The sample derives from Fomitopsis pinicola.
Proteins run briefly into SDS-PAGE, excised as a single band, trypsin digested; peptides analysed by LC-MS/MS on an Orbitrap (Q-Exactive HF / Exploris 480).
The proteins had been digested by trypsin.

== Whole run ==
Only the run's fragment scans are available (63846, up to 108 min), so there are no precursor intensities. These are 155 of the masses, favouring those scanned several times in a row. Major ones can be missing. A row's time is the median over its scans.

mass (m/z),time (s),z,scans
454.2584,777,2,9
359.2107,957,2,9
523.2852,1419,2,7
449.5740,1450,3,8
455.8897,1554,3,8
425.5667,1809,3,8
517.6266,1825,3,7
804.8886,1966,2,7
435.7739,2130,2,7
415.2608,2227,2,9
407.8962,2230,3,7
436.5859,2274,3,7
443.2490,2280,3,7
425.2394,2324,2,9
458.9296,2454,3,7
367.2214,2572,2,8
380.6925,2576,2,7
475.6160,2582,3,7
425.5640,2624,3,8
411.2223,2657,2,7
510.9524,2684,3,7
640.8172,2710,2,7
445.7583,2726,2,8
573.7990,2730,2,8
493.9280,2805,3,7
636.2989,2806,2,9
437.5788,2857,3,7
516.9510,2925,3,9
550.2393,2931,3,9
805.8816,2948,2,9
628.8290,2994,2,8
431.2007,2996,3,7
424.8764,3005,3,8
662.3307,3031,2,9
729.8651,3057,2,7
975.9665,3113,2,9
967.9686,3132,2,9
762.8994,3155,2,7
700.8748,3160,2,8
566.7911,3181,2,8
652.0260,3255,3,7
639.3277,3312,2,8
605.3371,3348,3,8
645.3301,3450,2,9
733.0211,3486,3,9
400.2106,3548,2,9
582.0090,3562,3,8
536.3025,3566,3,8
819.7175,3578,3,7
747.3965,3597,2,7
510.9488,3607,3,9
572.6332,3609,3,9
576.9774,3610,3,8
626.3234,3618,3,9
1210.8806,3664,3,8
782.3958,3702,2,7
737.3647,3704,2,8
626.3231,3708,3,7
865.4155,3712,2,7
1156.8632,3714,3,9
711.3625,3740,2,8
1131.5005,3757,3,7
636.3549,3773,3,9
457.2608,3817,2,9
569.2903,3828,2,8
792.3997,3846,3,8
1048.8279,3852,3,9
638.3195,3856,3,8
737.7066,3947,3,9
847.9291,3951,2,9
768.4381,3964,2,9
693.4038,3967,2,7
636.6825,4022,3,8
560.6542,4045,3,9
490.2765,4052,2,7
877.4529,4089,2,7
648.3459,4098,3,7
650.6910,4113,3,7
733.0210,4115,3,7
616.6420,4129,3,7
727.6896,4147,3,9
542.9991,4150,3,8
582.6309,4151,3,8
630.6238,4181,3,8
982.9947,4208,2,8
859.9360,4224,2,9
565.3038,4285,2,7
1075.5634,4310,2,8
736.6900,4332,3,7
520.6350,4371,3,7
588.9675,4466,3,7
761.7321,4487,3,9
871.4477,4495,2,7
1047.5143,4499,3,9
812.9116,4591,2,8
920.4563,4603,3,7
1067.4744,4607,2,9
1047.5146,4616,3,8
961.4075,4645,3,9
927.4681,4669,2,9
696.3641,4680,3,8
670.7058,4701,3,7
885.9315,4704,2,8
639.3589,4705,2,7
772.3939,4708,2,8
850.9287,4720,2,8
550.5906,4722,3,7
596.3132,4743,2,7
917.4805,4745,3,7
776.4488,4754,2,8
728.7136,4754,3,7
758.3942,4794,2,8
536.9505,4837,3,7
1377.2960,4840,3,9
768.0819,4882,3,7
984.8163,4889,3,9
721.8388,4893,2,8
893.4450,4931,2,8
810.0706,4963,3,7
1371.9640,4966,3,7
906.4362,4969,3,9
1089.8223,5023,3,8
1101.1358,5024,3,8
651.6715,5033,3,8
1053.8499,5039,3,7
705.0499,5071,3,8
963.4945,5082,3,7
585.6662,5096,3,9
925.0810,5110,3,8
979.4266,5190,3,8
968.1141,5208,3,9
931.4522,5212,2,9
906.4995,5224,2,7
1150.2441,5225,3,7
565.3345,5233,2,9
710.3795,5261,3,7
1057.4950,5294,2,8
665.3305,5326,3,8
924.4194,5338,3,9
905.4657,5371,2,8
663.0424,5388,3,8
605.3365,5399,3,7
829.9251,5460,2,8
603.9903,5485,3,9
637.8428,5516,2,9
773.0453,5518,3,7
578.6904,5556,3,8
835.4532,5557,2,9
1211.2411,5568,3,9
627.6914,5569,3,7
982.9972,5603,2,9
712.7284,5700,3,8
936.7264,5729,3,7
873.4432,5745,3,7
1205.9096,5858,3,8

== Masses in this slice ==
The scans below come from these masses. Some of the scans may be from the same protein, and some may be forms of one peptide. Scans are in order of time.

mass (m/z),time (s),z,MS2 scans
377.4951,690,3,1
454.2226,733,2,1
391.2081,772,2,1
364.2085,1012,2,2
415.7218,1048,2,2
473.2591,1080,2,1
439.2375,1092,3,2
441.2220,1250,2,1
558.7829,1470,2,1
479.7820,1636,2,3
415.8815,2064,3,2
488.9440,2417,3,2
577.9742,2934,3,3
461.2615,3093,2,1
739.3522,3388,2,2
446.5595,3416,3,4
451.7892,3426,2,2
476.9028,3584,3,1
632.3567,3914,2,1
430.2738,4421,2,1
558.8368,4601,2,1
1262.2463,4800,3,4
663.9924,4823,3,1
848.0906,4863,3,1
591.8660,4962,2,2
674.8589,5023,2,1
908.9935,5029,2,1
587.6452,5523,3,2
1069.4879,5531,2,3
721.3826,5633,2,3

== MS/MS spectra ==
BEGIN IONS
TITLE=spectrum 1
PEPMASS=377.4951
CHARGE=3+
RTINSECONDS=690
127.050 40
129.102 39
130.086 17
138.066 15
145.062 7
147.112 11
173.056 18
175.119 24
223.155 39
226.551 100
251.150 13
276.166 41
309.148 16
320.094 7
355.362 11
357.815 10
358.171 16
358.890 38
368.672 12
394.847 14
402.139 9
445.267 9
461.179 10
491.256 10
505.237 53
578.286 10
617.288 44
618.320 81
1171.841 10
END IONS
Potential peptides:
#1 GDDGAHSTNEK, 90%
Peak identities:
| m/z | ion |
|---|---|
| 129.102 | y1-H2O |
| 130.086 | y1-NH3 |
| 145.062 | a2 |
| 147.112 | y1 |
| 173.056 | b2 |
| 358.171 | y6++ |
| 491.256 | y4 |
| 578.286 | y5 |

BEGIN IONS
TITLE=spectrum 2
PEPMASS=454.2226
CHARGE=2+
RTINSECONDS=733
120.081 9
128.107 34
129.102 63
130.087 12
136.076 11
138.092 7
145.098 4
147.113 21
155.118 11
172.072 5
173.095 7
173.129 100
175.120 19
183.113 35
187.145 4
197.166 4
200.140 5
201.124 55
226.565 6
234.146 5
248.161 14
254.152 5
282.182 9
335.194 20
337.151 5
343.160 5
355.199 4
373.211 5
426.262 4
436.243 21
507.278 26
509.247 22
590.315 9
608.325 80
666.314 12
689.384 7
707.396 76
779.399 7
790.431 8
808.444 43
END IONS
Potential peptides:
#1 GNQVGYNR, 98%
Peak identities:
| m/z | ion |
|---|---|
| 136.076 | imm(Y) |
| 172.072 | b2 |
| 175.120 | y1 |
| 509.247 | y4 |
| 608.325 | y5 |

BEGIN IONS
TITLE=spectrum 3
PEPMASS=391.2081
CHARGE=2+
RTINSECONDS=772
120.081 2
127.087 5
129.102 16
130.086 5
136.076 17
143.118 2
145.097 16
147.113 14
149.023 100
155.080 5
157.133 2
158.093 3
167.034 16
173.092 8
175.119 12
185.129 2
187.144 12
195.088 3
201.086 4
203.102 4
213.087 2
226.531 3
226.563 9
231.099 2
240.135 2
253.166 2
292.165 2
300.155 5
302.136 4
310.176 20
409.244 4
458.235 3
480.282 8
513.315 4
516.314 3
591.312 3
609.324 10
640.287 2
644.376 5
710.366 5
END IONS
Potential peptides:
#1 ATEAVYK, 99%
Peak identities:
| m/z | ion |
|---|---|
| 129.102 | y1-H2O |
| 130.086 | y1-NH3 |
| 136.076 | imm(Y) |
| 145.097 | a2 |
| 147.113 | y1 |
| 155.080 | b2-H2O |
| 173.092 | b2 |
| 292.165 | y2-H2O |
| 300.155 | int. EAV |
| 302.136 | b3 |
| 310.176 | y2 |
| 409.244 | y3 |
| 480.282 | y4 |
| 591.312 | y5-H2O |
| 609.324 | y5 |
| 710.366 | y6 |

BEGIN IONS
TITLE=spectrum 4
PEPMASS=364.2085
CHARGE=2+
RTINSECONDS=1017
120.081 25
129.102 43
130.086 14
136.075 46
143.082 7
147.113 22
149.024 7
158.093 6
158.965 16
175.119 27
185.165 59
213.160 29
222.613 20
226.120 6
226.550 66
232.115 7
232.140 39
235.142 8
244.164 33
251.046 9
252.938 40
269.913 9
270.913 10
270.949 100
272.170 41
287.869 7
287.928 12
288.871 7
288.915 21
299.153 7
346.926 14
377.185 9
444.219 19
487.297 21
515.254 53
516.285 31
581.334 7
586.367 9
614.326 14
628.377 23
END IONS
Potential peptides:
#1 LVAPDGR, 98%
Peak identities:
| m/z | ion |
|---|---|
| 158.093 | y1-NH3 |
| 175.119 | y1 |
| 185.165 | a2 |
| 213.160 | b2 |
| 222.613 | y4++ |
| 232.140 | y2 |
| 299.153 | y6-NH3++ |
| 444.219 | y4 |
| 515.254 | y5 |
| 614.326 | y6 |

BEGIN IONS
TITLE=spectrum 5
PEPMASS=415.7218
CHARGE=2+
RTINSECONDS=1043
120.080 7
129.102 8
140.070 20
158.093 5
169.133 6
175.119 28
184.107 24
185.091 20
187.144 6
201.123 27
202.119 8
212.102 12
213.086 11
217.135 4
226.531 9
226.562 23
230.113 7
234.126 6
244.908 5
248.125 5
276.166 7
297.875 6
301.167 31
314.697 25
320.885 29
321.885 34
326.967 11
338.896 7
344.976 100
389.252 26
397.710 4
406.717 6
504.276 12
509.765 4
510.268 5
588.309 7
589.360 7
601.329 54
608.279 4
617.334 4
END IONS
Potential peptides:
#1 QTPDLTR, 98%
Peak identities:
| m/z | ion |
|---|---|
| 158.093 | y1-NH3 |
| 175.119 | y1 |
| 202.119 | a2 |
| 212.102 | b2-H2O |
| 213.086 | b2-NH3 |
| 230.113 | b2 |
| 276.166 | y2 |
| 301.167 | y5++ |
| 389.252 | y3 |
| 406.717 | parent-H2O++ |
| 504.276 | y4 |
| 601.329 | y5 |

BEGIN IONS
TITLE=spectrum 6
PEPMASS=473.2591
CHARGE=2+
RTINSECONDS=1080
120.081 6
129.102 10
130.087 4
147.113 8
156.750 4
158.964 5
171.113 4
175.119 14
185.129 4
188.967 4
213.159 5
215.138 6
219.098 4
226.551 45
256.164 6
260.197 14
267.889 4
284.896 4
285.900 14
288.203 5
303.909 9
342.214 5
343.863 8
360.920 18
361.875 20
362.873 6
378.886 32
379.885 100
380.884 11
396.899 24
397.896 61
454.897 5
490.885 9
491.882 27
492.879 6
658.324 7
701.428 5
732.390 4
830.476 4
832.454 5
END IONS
Potential peptides:
#1 DERKEIR, 60%
#2 GRLDSELR, 5%
Peak identities, taking the likeliest candidate:
| m/z | ion |
|---|---|
| 175.119 | y1 |
| 288.203 | y2 |
| 342.214 | y5-H2O++ |
| 658.324 | b5 |
| 701.428 | y5 |
| 830.476 | y6 |

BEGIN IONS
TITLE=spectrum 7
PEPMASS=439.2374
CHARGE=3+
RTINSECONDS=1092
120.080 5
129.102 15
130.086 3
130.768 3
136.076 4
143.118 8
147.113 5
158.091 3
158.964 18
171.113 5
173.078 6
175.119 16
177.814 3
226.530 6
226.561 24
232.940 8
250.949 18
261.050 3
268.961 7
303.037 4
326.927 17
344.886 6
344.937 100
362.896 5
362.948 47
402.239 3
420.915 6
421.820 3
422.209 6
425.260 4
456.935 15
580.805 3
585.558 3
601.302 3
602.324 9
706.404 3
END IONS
Potential peptides: no confident match

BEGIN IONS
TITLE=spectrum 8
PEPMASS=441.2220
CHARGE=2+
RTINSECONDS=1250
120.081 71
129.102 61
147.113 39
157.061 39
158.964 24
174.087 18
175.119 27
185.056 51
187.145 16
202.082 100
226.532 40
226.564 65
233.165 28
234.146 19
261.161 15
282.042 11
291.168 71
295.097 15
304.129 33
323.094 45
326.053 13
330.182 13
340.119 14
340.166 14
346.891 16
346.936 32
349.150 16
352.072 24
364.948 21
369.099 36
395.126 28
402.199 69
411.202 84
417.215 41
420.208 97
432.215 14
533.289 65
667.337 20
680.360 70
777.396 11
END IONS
Potential peptides:
#1 SNFIEGSK, 99%
Peak identities:
| m/z | ion |
|---|---|
| 120.081 | imm(F) |
| 129.102 | y1-H2O |
| 147.113 | y1 |
| 174.087 | a2 |
| 185.056 | b2-NH3 |
| 202.082 | b2 |
| 233.165 | int. FI-CO |
| 234.146 | y2 |
| 261.161 | int. FI |
| 291.168 | y3 |
| 349.150 | b3 |
| 402.199 | y4-H2O |
| 420.208 | y4 |
| 432.215 | parent-H2O++ |
| 533.289 | y5 |
| 680.360 | y6 |

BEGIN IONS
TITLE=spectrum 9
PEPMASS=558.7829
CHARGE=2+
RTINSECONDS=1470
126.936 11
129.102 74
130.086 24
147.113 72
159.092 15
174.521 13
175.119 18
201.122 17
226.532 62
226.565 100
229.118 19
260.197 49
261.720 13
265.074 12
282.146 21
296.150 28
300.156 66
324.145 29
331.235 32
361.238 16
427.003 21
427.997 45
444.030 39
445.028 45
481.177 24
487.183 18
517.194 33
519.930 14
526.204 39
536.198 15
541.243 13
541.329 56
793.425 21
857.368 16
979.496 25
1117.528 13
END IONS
Potential peptides:
#1 HWNYQAGIK, 95%
Peak identities:
| m/z | ion |
|---|---|
| 129.102 | y1-H2O |
| 130.086 | y1-NH3 |
| 147.113 | y1 |
| 159.092 | imm(W) |
| 260.197 | y2 |
| 296.150 | a2 |
| 324.145 | b2 |
| 793.425 | y7 |
| 857.368 | b7 |
| 979.496 | y8 |

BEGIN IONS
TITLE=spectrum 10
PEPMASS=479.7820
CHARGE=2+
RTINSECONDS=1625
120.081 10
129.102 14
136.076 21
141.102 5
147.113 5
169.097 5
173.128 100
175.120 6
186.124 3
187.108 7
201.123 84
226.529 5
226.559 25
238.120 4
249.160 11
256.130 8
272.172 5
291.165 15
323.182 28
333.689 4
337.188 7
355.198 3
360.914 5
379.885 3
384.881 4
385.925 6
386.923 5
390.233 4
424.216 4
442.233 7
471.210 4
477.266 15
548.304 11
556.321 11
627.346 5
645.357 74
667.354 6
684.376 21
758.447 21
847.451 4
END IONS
Potential peptides:
#1 TVIPASVSGK, 99%
Peak identities:
| m/z | ion |
|---|---|
| 129.102 | y1-H2O |
| 141.102 | int. PA-CO |
| 147.113 | y1 |
| 169.097 | int. PA |
| 173.128 | a2 |
| 186.124 | y2-H2O |
| 187.108 | y2-NH3 |
| 201.123 | b2 |
| 238.120 | int. PAS-H2O |
| 256.130 | int. PAS |
| 291.165 | y3 |
| 323.182 | y7++ |
| 355.198 | int. PASV |
| 390.233 | y4 |
| 477.266 | y5 |
| 548.304 | y6 |
| 627.346 | y7-H2O |
| 645.357 | y7 |
| 758.447 | y8 |

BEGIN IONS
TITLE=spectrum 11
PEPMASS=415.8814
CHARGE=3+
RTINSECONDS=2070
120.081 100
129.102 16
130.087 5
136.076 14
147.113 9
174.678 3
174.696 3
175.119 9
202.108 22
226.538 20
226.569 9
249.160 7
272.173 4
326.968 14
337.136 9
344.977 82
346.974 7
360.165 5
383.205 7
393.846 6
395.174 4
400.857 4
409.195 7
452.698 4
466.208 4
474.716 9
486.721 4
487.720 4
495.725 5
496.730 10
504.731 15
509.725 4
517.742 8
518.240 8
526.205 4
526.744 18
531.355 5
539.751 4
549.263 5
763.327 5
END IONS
Potential peptides: no reliable match

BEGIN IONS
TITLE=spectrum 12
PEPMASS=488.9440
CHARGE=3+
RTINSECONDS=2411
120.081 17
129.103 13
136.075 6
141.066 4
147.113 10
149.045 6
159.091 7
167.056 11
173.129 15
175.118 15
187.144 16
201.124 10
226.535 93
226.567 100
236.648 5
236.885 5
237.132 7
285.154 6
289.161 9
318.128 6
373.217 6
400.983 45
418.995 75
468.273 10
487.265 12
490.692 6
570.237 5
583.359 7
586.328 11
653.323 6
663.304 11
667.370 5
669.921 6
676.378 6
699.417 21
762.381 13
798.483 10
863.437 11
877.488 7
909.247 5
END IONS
Potential peptides:
#1 LSETVHVLVGTPGR, 99%
Peak identities:
| m/z | ion |
|---|---|
| 173.129 | a2 |
| 175.118 | y1 |
| 201.124 | b2 |
| 285.154 | y6-NH3++ |
| 468.273 | y9++ |
| 487.265 | y5 |
| 586.328 | y6 |
| 667.370 | y13-H2O++ |
| 676.378 | y13++ |
| 699.417 | y7 |
| 798.483 | y8 |

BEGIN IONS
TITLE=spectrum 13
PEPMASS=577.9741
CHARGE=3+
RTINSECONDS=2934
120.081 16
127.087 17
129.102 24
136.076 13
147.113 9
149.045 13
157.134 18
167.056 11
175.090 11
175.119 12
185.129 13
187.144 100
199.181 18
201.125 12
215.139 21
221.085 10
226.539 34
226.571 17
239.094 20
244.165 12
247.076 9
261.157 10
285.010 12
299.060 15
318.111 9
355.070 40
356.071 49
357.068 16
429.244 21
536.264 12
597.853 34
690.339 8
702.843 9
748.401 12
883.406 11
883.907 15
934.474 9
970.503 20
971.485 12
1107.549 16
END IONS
Potential peptides:
#1 TILIYGHYDVQPANK, 99%
Peak identities:
| m/z | ion |
|---|---|
| 129.102 | y1-H2O |
| 136.076 | imm(Y) |
| 147.113 | y1 |
| 187.144 | a2 |
| 215.139 | b2 |
| 261.157 | y2 |
| 429.244 | y4 |
| 536.264 | y9++ |
| 702.843 | y12++ |
| 934.474 | y8 |

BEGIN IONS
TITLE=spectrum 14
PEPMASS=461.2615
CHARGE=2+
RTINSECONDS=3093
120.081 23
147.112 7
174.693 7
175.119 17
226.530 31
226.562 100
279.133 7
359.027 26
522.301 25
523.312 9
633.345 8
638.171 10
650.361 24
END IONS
Potential peptides:
#1 ASLQLFSR, 90%
Peak identities:
| m/z | ion |
|---|---|
| 120.081 | imm(F) |
| 175.119 | y1 |
| 522.301 | y4 |
| 633.345 | y5-NH3 |
| 650.361 | y5 |

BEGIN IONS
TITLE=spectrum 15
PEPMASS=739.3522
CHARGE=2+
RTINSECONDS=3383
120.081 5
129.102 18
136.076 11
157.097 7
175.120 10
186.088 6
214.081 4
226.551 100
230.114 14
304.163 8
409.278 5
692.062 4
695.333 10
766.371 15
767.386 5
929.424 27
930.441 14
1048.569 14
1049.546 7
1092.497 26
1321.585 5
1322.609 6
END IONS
Potential peptides:
#1 GVTQYYAYVEER, 99%
Peak identities:
| m/z | ion |
|---|---|
| 129.102 | a2 |
| 136.076 | imm(Y) |
| 157.097 | b2 |
| 175.120 | y1 |
| 230.114 | int. TQ |
| 304.163 | y2 |
| 695.333 | y5 |
| 766.371 | y6 |
| 929.424 | y7 |
| 1092.497 | y8 |
| 1321.585 | y10 |

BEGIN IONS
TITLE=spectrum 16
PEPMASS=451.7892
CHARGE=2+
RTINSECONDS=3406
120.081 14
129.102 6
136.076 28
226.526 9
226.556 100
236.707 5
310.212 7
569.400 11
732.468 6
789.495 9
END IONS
Potential peptides:
#1 IGYPVLIK, 90%
Peak identities:
| m/z | ion |
|---|---|
| 129.102 | y1-H2O |
| 136.076 | imm(Y) |
| 310.212 | int. PVL |
| 569.400 | y5 |
| 732.468 | y6 |
| 789.495 | y7 |

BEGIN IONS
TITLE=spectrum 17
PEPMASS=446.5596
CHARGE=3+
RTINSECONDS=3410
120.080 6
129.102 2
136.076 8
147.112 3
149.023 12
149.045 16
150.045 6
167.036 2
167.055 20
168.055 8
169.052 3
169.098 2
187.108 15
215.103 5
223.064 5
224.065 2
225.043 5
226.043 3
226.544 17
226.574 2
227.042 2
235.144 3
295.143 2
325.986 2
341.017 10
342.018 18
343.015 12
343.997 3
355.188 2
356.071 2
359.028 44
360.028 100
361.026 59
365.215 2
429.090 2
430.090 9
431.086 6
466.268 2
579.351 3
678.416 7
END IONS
Potential peptides: no reliable match

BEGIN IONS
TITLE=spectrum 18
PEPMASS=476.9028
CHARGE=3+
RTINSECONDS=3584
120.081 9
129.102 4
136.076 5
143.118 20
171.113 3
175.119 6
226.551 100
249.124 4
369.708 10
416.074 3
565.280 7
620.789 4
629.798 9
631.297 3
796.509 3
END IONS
Potential peptides:
#1 GIEFEDMYLRR, 90%
Peak identities:
| m/z | ion |
|---|---|
| 120.081 | imm(F) |
| 136.076 | imm(Y) |
| 143.118 | a2 |
| 171.113 | b2 |
| 175.119 | y1 |
| 369.708 | y5++ |
| 565.280 | y8++ |
| 620.789 | y9-H2O++ |
| 629.798 | y9++ |

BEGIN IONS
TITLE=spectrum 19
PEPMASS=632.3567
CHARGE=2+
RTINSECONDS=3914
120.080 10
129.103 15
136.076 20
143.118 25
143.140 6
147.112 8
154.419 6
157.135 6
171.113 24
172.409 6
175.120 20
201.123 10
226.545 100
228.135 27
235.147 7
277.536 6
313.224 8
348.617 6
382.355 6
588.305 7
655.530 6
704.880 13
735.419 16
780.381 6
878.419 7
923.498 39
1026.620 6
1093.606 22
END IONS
Potential peptides:
#1 VAGLSTNVSFLR, 90%
Peak identities:
| m/z | ion |
|---|---|
| 120.080 | imm(F) |
| 143.118 | a2 |
| 171.113 | b2 |
| 175.120 | y1 |
| 201.123 | int. LS |
| 228.135 | b3 |
| 735.419 | y6 |
| 923.498 | y8 |
| 1093.606 | y10 |

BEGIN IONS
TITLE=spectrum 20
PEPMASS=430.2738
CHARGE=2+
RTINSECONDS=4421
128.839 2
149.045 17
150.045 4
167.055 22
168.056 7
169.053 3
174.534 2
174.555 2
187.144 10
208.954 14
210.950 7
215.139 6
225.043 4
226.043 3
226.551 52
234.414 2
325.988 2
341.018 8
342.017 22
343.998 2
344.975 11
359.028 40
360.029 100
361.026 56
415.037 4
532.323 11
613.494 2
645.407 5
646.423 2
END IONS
Potential peptides:
#1 TLIPLFR, 85%
Peak identities:
| m/z | ion |
|---|---|
| 187.144 | a2 |
| 215.139 | b2 |
| 532.323 | y4 |
| 645.407 | y5 |

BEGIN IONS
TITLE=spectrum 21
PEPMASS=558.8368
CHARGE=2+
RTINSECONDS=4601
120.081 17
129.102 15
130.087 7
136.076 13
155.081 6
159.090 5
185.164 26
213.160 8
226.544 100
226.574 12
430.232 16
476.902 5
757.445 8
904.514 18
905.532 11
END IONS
Potential peptides:
#1 LVFTLLGPEK, 90%
Peak identities:
| m/z | ion |
|---|---|
| 120.081 | imm(F) |
| 129.102 | y1-H2O |
| 130.087 | y1-NH3 |
| 185.164 | a2 |
| 213.160 | b2 |
| 430.232 | y4 |
| 757.445 | y7 |
| 904.514 | y8 |

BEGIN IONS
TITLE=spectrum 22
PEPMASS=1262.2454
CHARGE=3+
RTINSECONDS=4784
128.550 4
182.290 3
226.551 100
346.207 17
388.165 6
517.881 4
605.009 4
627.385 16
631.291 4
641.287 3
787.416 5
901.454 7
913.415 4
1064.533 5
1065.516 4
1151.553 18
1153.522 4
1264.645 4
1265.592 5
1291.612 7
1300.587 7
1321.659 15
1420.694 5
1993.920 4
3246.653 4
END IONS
Potential peptides:
#1 LC(cam)NPSETSPTNVGLC(cam)NNVYDEVGISYNC(cam)PAIAQK, 90%
Peak identities:
| m/z | ion |
|---|---|
| 346.207 | y3 |
| 388.165 | b3 |
| 627.385 | y6 |
| 787.416 | y7 |
| 901.454 | y8 |
| 1064.533 | y9 |
| 1151.553 | y10 |
| 1264.645 | y11 |
| 1300.587 | b12 |
| 1321.659 | y12 |

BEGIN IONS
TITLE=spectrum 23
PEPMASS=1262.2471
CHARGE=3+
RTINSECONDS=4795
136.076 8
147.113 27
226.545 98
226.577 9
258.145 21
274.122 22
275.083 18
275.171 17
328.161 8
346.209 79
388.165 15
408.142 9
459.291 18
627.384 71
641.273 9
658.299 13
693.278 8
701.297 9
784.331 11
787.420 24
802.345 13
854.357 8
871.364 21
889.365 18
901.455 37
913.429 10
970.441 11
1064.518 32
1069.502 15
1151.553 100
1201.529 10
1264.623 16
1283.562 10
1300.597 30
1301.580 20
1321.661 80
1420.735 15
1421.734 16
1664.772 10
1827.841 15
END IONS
The same precursor as scan 22 and at about the same time. The peaks in common include that scan's y3, y6, y7, y8, y9, y10, y11 and y12.
Potential peptides:
#1 LC(cam)NPSETSPTNVGLC(cam)NNVYDEVGISYNC(cam)PAIAQK, 99%
Peak identities:
| m/z | ion |
|---|---|
| 136.076 | imm(Y) |
| 147.113 | y1 |
| 258.145 | y2-NH3 |
| 274.122 | b2 |
| 275.083 | int. C(cam)N |
| 275.171 | y2 |
| 328.161 | int. NNV |
| 346.209 | y3 |
| 388.165 | b3 |
| 408.142 | int. YDE |
| 459.291 | y4 |
| 627.384 | y6 |
| 701.297 | b6 |
| 784.331 | b7-H2O |
| 787.420 | y7 |
| 802.345 | b7 |
| 871.364 | b8-H2O |
| 889.365 | b8 |
| 901.455 | y8 |
| 1064.518 | y9 |
| 1069.502 | y19-NH3++ |
| 1151.553 | y10 |
| 1201.529 | b11 |
| 1264.623 | y11 |
| 1283.562 | b12-NH3 |
| 1300.597 | b12 |
| 1321.661 | y12 |
| 1420.735 | y13 |
| 1421.734 | y13 isotope |
| 1664.772 | y15 |
| 1827.841 | y16 |

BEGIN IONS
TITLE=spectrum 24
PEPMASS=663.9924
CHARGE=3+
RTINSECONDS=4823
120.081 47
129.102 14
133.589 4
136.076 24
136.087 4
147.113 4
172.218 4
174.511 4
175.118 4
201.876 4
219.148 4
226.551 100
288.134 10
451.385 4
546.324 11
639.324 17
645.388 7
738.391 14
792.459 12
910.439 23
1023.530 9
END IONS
Potential peptides: no confident match

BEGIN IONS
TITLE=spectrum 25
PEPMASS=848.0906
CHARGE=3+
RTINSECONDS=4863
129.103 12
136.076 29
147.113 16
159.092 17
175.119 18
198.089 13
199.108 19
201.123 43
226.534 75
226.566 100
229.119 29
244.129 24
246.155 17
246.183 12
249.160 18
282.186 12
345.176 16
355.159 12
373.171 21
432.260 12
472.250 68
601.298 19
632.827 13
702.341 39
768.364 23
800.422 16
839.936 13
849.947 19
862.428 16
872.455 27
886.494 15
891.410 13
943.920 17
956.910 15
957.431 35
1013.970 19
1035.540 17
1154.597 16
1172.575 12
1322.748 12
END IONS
Potential peptides: unknown

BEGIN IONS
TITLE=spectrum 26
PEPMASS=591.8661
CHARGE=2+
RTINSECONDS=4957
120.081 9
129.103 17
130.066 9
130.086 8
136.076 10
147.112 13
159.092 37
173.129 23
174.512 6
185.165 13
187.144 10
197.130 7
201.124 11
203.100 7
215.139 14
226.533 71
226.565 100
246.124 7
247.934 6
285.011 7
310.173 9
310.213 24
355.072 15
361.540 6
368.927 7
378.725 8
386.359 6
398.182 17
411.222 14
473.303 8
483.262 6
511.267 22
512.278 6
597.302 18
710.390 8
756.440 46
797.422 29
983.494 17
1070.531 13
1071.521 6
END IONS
Potential peptides:
#1 LTIVPWNIVK, 90%
Peak identities:
| m/z | ion |
|---|---|
| 129.103 | y1-H2O |
| 130.086 | y1-NH3 |
| 147.112 | y1 |
| 159.092 | imm(W) |
| 187.144 | a2 |
| 197.130 | b2-H2O |
| 215.139 | b2 |
| 310.213 | b3-H2O |
| 378.725 | y6++ |
| 398.182 | int. PWN |
| 473.303 | y4 |
| 511.267 | int. PWNI |
| 756.440 | y6 |
Another precursor seems to contribute: LSWSIWTYK (2+), giving b2 201.124, y3 411.222, y4 597.302, y5 710.390, y6 797.422, y7 983.494, y8 1070.531

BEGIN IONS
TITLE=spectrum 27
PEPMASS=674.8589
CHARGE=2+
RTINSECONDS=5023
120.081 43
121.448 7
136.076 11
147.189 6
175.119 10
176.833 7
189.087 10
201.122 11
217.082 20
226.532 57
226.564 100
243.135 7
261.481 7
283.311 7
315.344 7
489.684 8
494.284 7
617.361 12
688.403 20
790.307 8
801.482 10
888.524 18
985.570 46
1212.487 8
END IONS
Potential peptides:
#1 TDFPSLALESLR, 99%
Peak identities:
| m/z | ion |
|---|---|
| 120.081 | imm(F) |
| 175.119 | y1 |
| 189.087 | a2 |
| 201.122 | int. SL |
| 217.082 | b2 |
| 243.135 | int. LE |
| 617.361 | y5 |
| 688.403 | y6 |
| 801.482 | y7 |
| 888.524 | y8 |
| 985.570 | y9 |

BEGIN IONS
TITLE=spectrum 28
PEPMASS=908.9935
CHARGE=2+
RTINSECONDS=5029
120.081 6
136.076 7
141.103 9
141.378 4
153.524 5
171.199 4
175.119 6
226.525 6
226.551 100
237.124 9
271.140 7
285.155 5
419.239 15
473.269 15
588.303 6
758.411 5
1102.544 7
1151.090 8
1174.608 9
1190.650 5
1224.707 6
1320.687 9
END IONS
Potential peptides:
#1 VGNLLFASGSLGIDPATGK, 90%
Peak identities:
| m/z | ion |
|---|---|
| 120.081 | imm(F) |
| 271.140 | b3 |
| 473.269 | y5 |
| 588.303 | y6 |
| 758.411 | y8 |
| 1320.687 | y14 |

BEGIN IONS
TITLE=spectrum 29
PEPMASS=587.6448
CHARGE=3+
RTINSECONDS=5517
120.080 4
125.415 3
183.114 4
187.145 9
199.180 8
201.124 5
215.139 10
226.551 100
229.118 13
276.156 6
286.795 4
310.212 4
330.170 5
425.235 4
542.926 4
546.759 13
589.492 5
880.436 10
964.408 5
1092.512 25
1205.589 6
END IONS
Potential peptides:
#1 IDLTIIPDFRWDEK, 90%
Peak identities:
| m/z | ion |
|---|---|
| 120.080 | imm(F) |
| 201.124 | a2 |
| 229.118 | b2 |
| 276.156 | y2 |
| 425.235 | b4-H2O |
| 546.759 | y8++ |
| 880.436 | y6 |
| 1092.512 | y8 |
| 1205.589 | y9 |

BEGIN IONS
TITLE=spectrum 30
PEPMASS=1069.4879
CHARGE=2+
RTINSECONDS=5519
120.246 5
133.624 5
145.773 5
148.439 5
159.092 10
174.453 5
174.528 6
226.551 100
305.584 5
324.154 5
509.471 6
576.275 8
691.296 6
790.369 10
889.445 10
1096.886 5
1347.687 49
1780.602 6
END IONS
Potential peptides:
#1 SDGWDTEPFTLVVDNETGR, 90%
Peak identities:
| m/z | ion |
|---|---|
| 159.092 | imm(W) |
| 576.275 | y5 |
| 691.296 | y6 |
| 790.369 | y7 |
| 889.445 | y8 |
| 1347.687 | y12 |

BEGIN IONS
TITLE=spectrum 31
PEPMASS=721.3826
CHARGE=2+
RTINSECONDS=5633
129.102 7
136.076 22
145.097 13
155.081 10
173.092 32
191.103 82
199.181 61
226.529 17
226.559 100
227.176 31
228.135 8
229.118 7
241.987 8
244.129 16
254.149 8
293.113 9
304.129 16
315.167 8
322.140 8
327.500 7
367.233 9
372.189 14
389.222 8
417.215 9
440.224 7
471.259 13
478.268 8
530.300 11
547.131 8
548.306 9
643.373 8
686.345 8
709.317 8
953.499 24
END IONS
Potential peptides:
#1 LLGTYLYEVGAATA, 90%
Peak identities:
| m/z | ion |
|---|---|
| 136.076 | imm(Y) |
| 173.092 | y2-H2O |
| 191.103 | y2 |
| 199.181 | a2 |
| 227.176 | b2 |
| 228.135 | int. VGA |
| 229.118 | int. EV |
| 244.129 | y3-H2O |
| 293.113 | int. YE |
| 304.129 | int. GTY-H2O |
| 315.167 | y4-H2O |
| 322.140 | int. GTY |
| 367.233 | b4-H2O |
| 372.189 | y5-H2O |
| 471.259 | y6-H2O |
| 530.300 | b5-H2O |
| 548.306 | b5 |
| 643.373 | b6-H2O |
| 953.499 | b8 |

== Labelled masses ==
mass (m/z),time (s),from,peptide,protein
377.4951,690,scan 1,GDDGAHSTNEK,Peptidase M20 dimerisation domain-containing protein (S8EL29)
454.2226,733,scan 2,GNQVGYNR,Macrofage activating glycoprotein (S8FPK8)
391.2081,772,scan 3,ATEAVYK,Peptidase M20 dimerisation domain-containing protein (S8EL29)
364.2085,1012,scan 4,LVAPDGR,Peptidase M20 dimerisation domain-containing protein (S8EL29)
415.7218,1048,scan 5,QTPDLTR,Peptidase M20 dimerisation domain-containing protein (S8EL29)
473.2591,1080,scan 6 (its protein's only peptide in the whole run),DERKEIR (uncertain),"Uncharacterized protein (S8F8E4), if the peptide is right (rests on one peptide)"
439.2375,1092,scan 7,unlabelled,-
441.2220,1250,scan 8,SNFIEGSK,Peptidase M20 dimerisation domain-containing protein (S8EL29)
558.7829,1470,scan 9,HWNYQAGIK,Peptidase M20 dimerisation domain-containing protein (S8EL29)
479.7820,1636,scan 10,TVIPASVSGK,Peptidase M20 dimerisation domain-containing protein (S8EL29)
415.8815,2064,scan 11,unlabelled,-
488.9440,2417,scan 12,LSETVHVLVGTPGR,RNA helicase (S8DPP3)
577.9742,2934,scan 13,TILIYGHYDVQPANK,Peptidase M20 dimerisation domain-containing protein (S8EL29)
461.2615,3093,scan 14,ASLQLFSR,Nucleoporin NUP188 (S8FRD8)
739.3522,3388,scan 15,GVTQYYAYVEER,RNA helicase (S8DPP3)
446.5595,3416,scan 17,unlabelled,-
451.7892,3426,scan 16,IGYPVLIK,Uncharacterized protein (S8DTN6)
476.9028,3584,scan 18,GIEFEDMYLRR,RNA helicase (S8DPP3)
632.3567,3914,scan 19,VAGLSTNVSFLR,Uncharacterized protein (S8DTN6)
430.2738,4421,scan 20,TLIPLFR,Nucleoporin NUP188 (S8FRD8)
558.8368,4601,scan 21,LVFTLLGPEK,Mannosyltransferase (A0A165UID0)
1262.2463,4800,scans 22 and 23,LC(cam)NPSETSPTNVGLC(cam)NNVYDEVGISYNC(cam)PAIAQK,Macrofage activating glycoprotein (S8FPK8)
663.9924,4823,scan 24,unlabelled,-
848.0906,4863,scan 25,unlabelled,-
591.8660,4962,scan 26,LTIVPWNIVK,Mannosyltransferase (A0A165UID0)
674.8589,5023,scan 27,TDFPSLALESLR,Nucleoporin NUP188 (S8FRD8)
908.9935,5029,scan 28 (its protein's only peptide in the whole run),VGNLLFASGSLGIDPATGK,YjgF-like protein (S8FRH2) (rests on one peptide)
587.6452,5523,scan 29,IDLTIIPDFRWDEK,RNA helicase (A0A165N7X3)
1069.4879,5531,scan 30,SDGWDTEPFTLVVDNETGR,Peptidase M20 dimerisation domain-containing protein (S8EL29)
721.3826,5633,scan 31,LLGTYLYEVGAATA,Peptidase M20 dimerisation domain-containing protein (S8EL29)

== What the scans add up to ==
- Scans 1, 3, 4, 5, 8, 9, 10, 13, 30 and 31: 10 peptides of Peptidase M20 dimerisation domain-containing protein (FOMPIDRAFT_1021435, S8EL29, Fomitopsis schrenkii). These scans cover residues 92-125, 255-261, 335-344, 396-418, 445-455 and 459-480 of its 480 residues.
- Scans 2, 22 and 23: 2 peptides of Macrofage activating glycoprotein (FOMPIDRAFT_1022519, S8FPK8, Fomitopsis schrenkii). These scans cover residues 51-58 and 203-236 of its 370 residues.
- Scans 12, 15 and 18: 3 peptides of RNA helicase (FOMPIDRAFT_101552, S8DPP3, Fomitopsis schrenkii). These scans cover residues 38-48, 154-167 and 250-261 of its 490 residues.
- Scans 14, 20 and 27: 3 peptides of Nucleoporin NUP188 (FOMPIDRAFT_137417, S8FRD8, Fomitopsis schrenkii). These scans cover residues 147-153, 1301-1312 and 1580-1587 of its 2032 residues.
- Scans 16 and 19: 2 peptides of Uncharacterized protein (FOMPIDRAFT_1038295, S8DTN6, Fomitopsis schrenkii). These scans cover residues 167-174 and 462-473 of its 750 residues.
- Scans 21 and 26: 2 peptides of Mannosyltransferase (DAEQUDRAFT_659673, A0A165UID0, Daedalea quercina). These scans cover residues 117-126 and 292-301 of its 686 residues.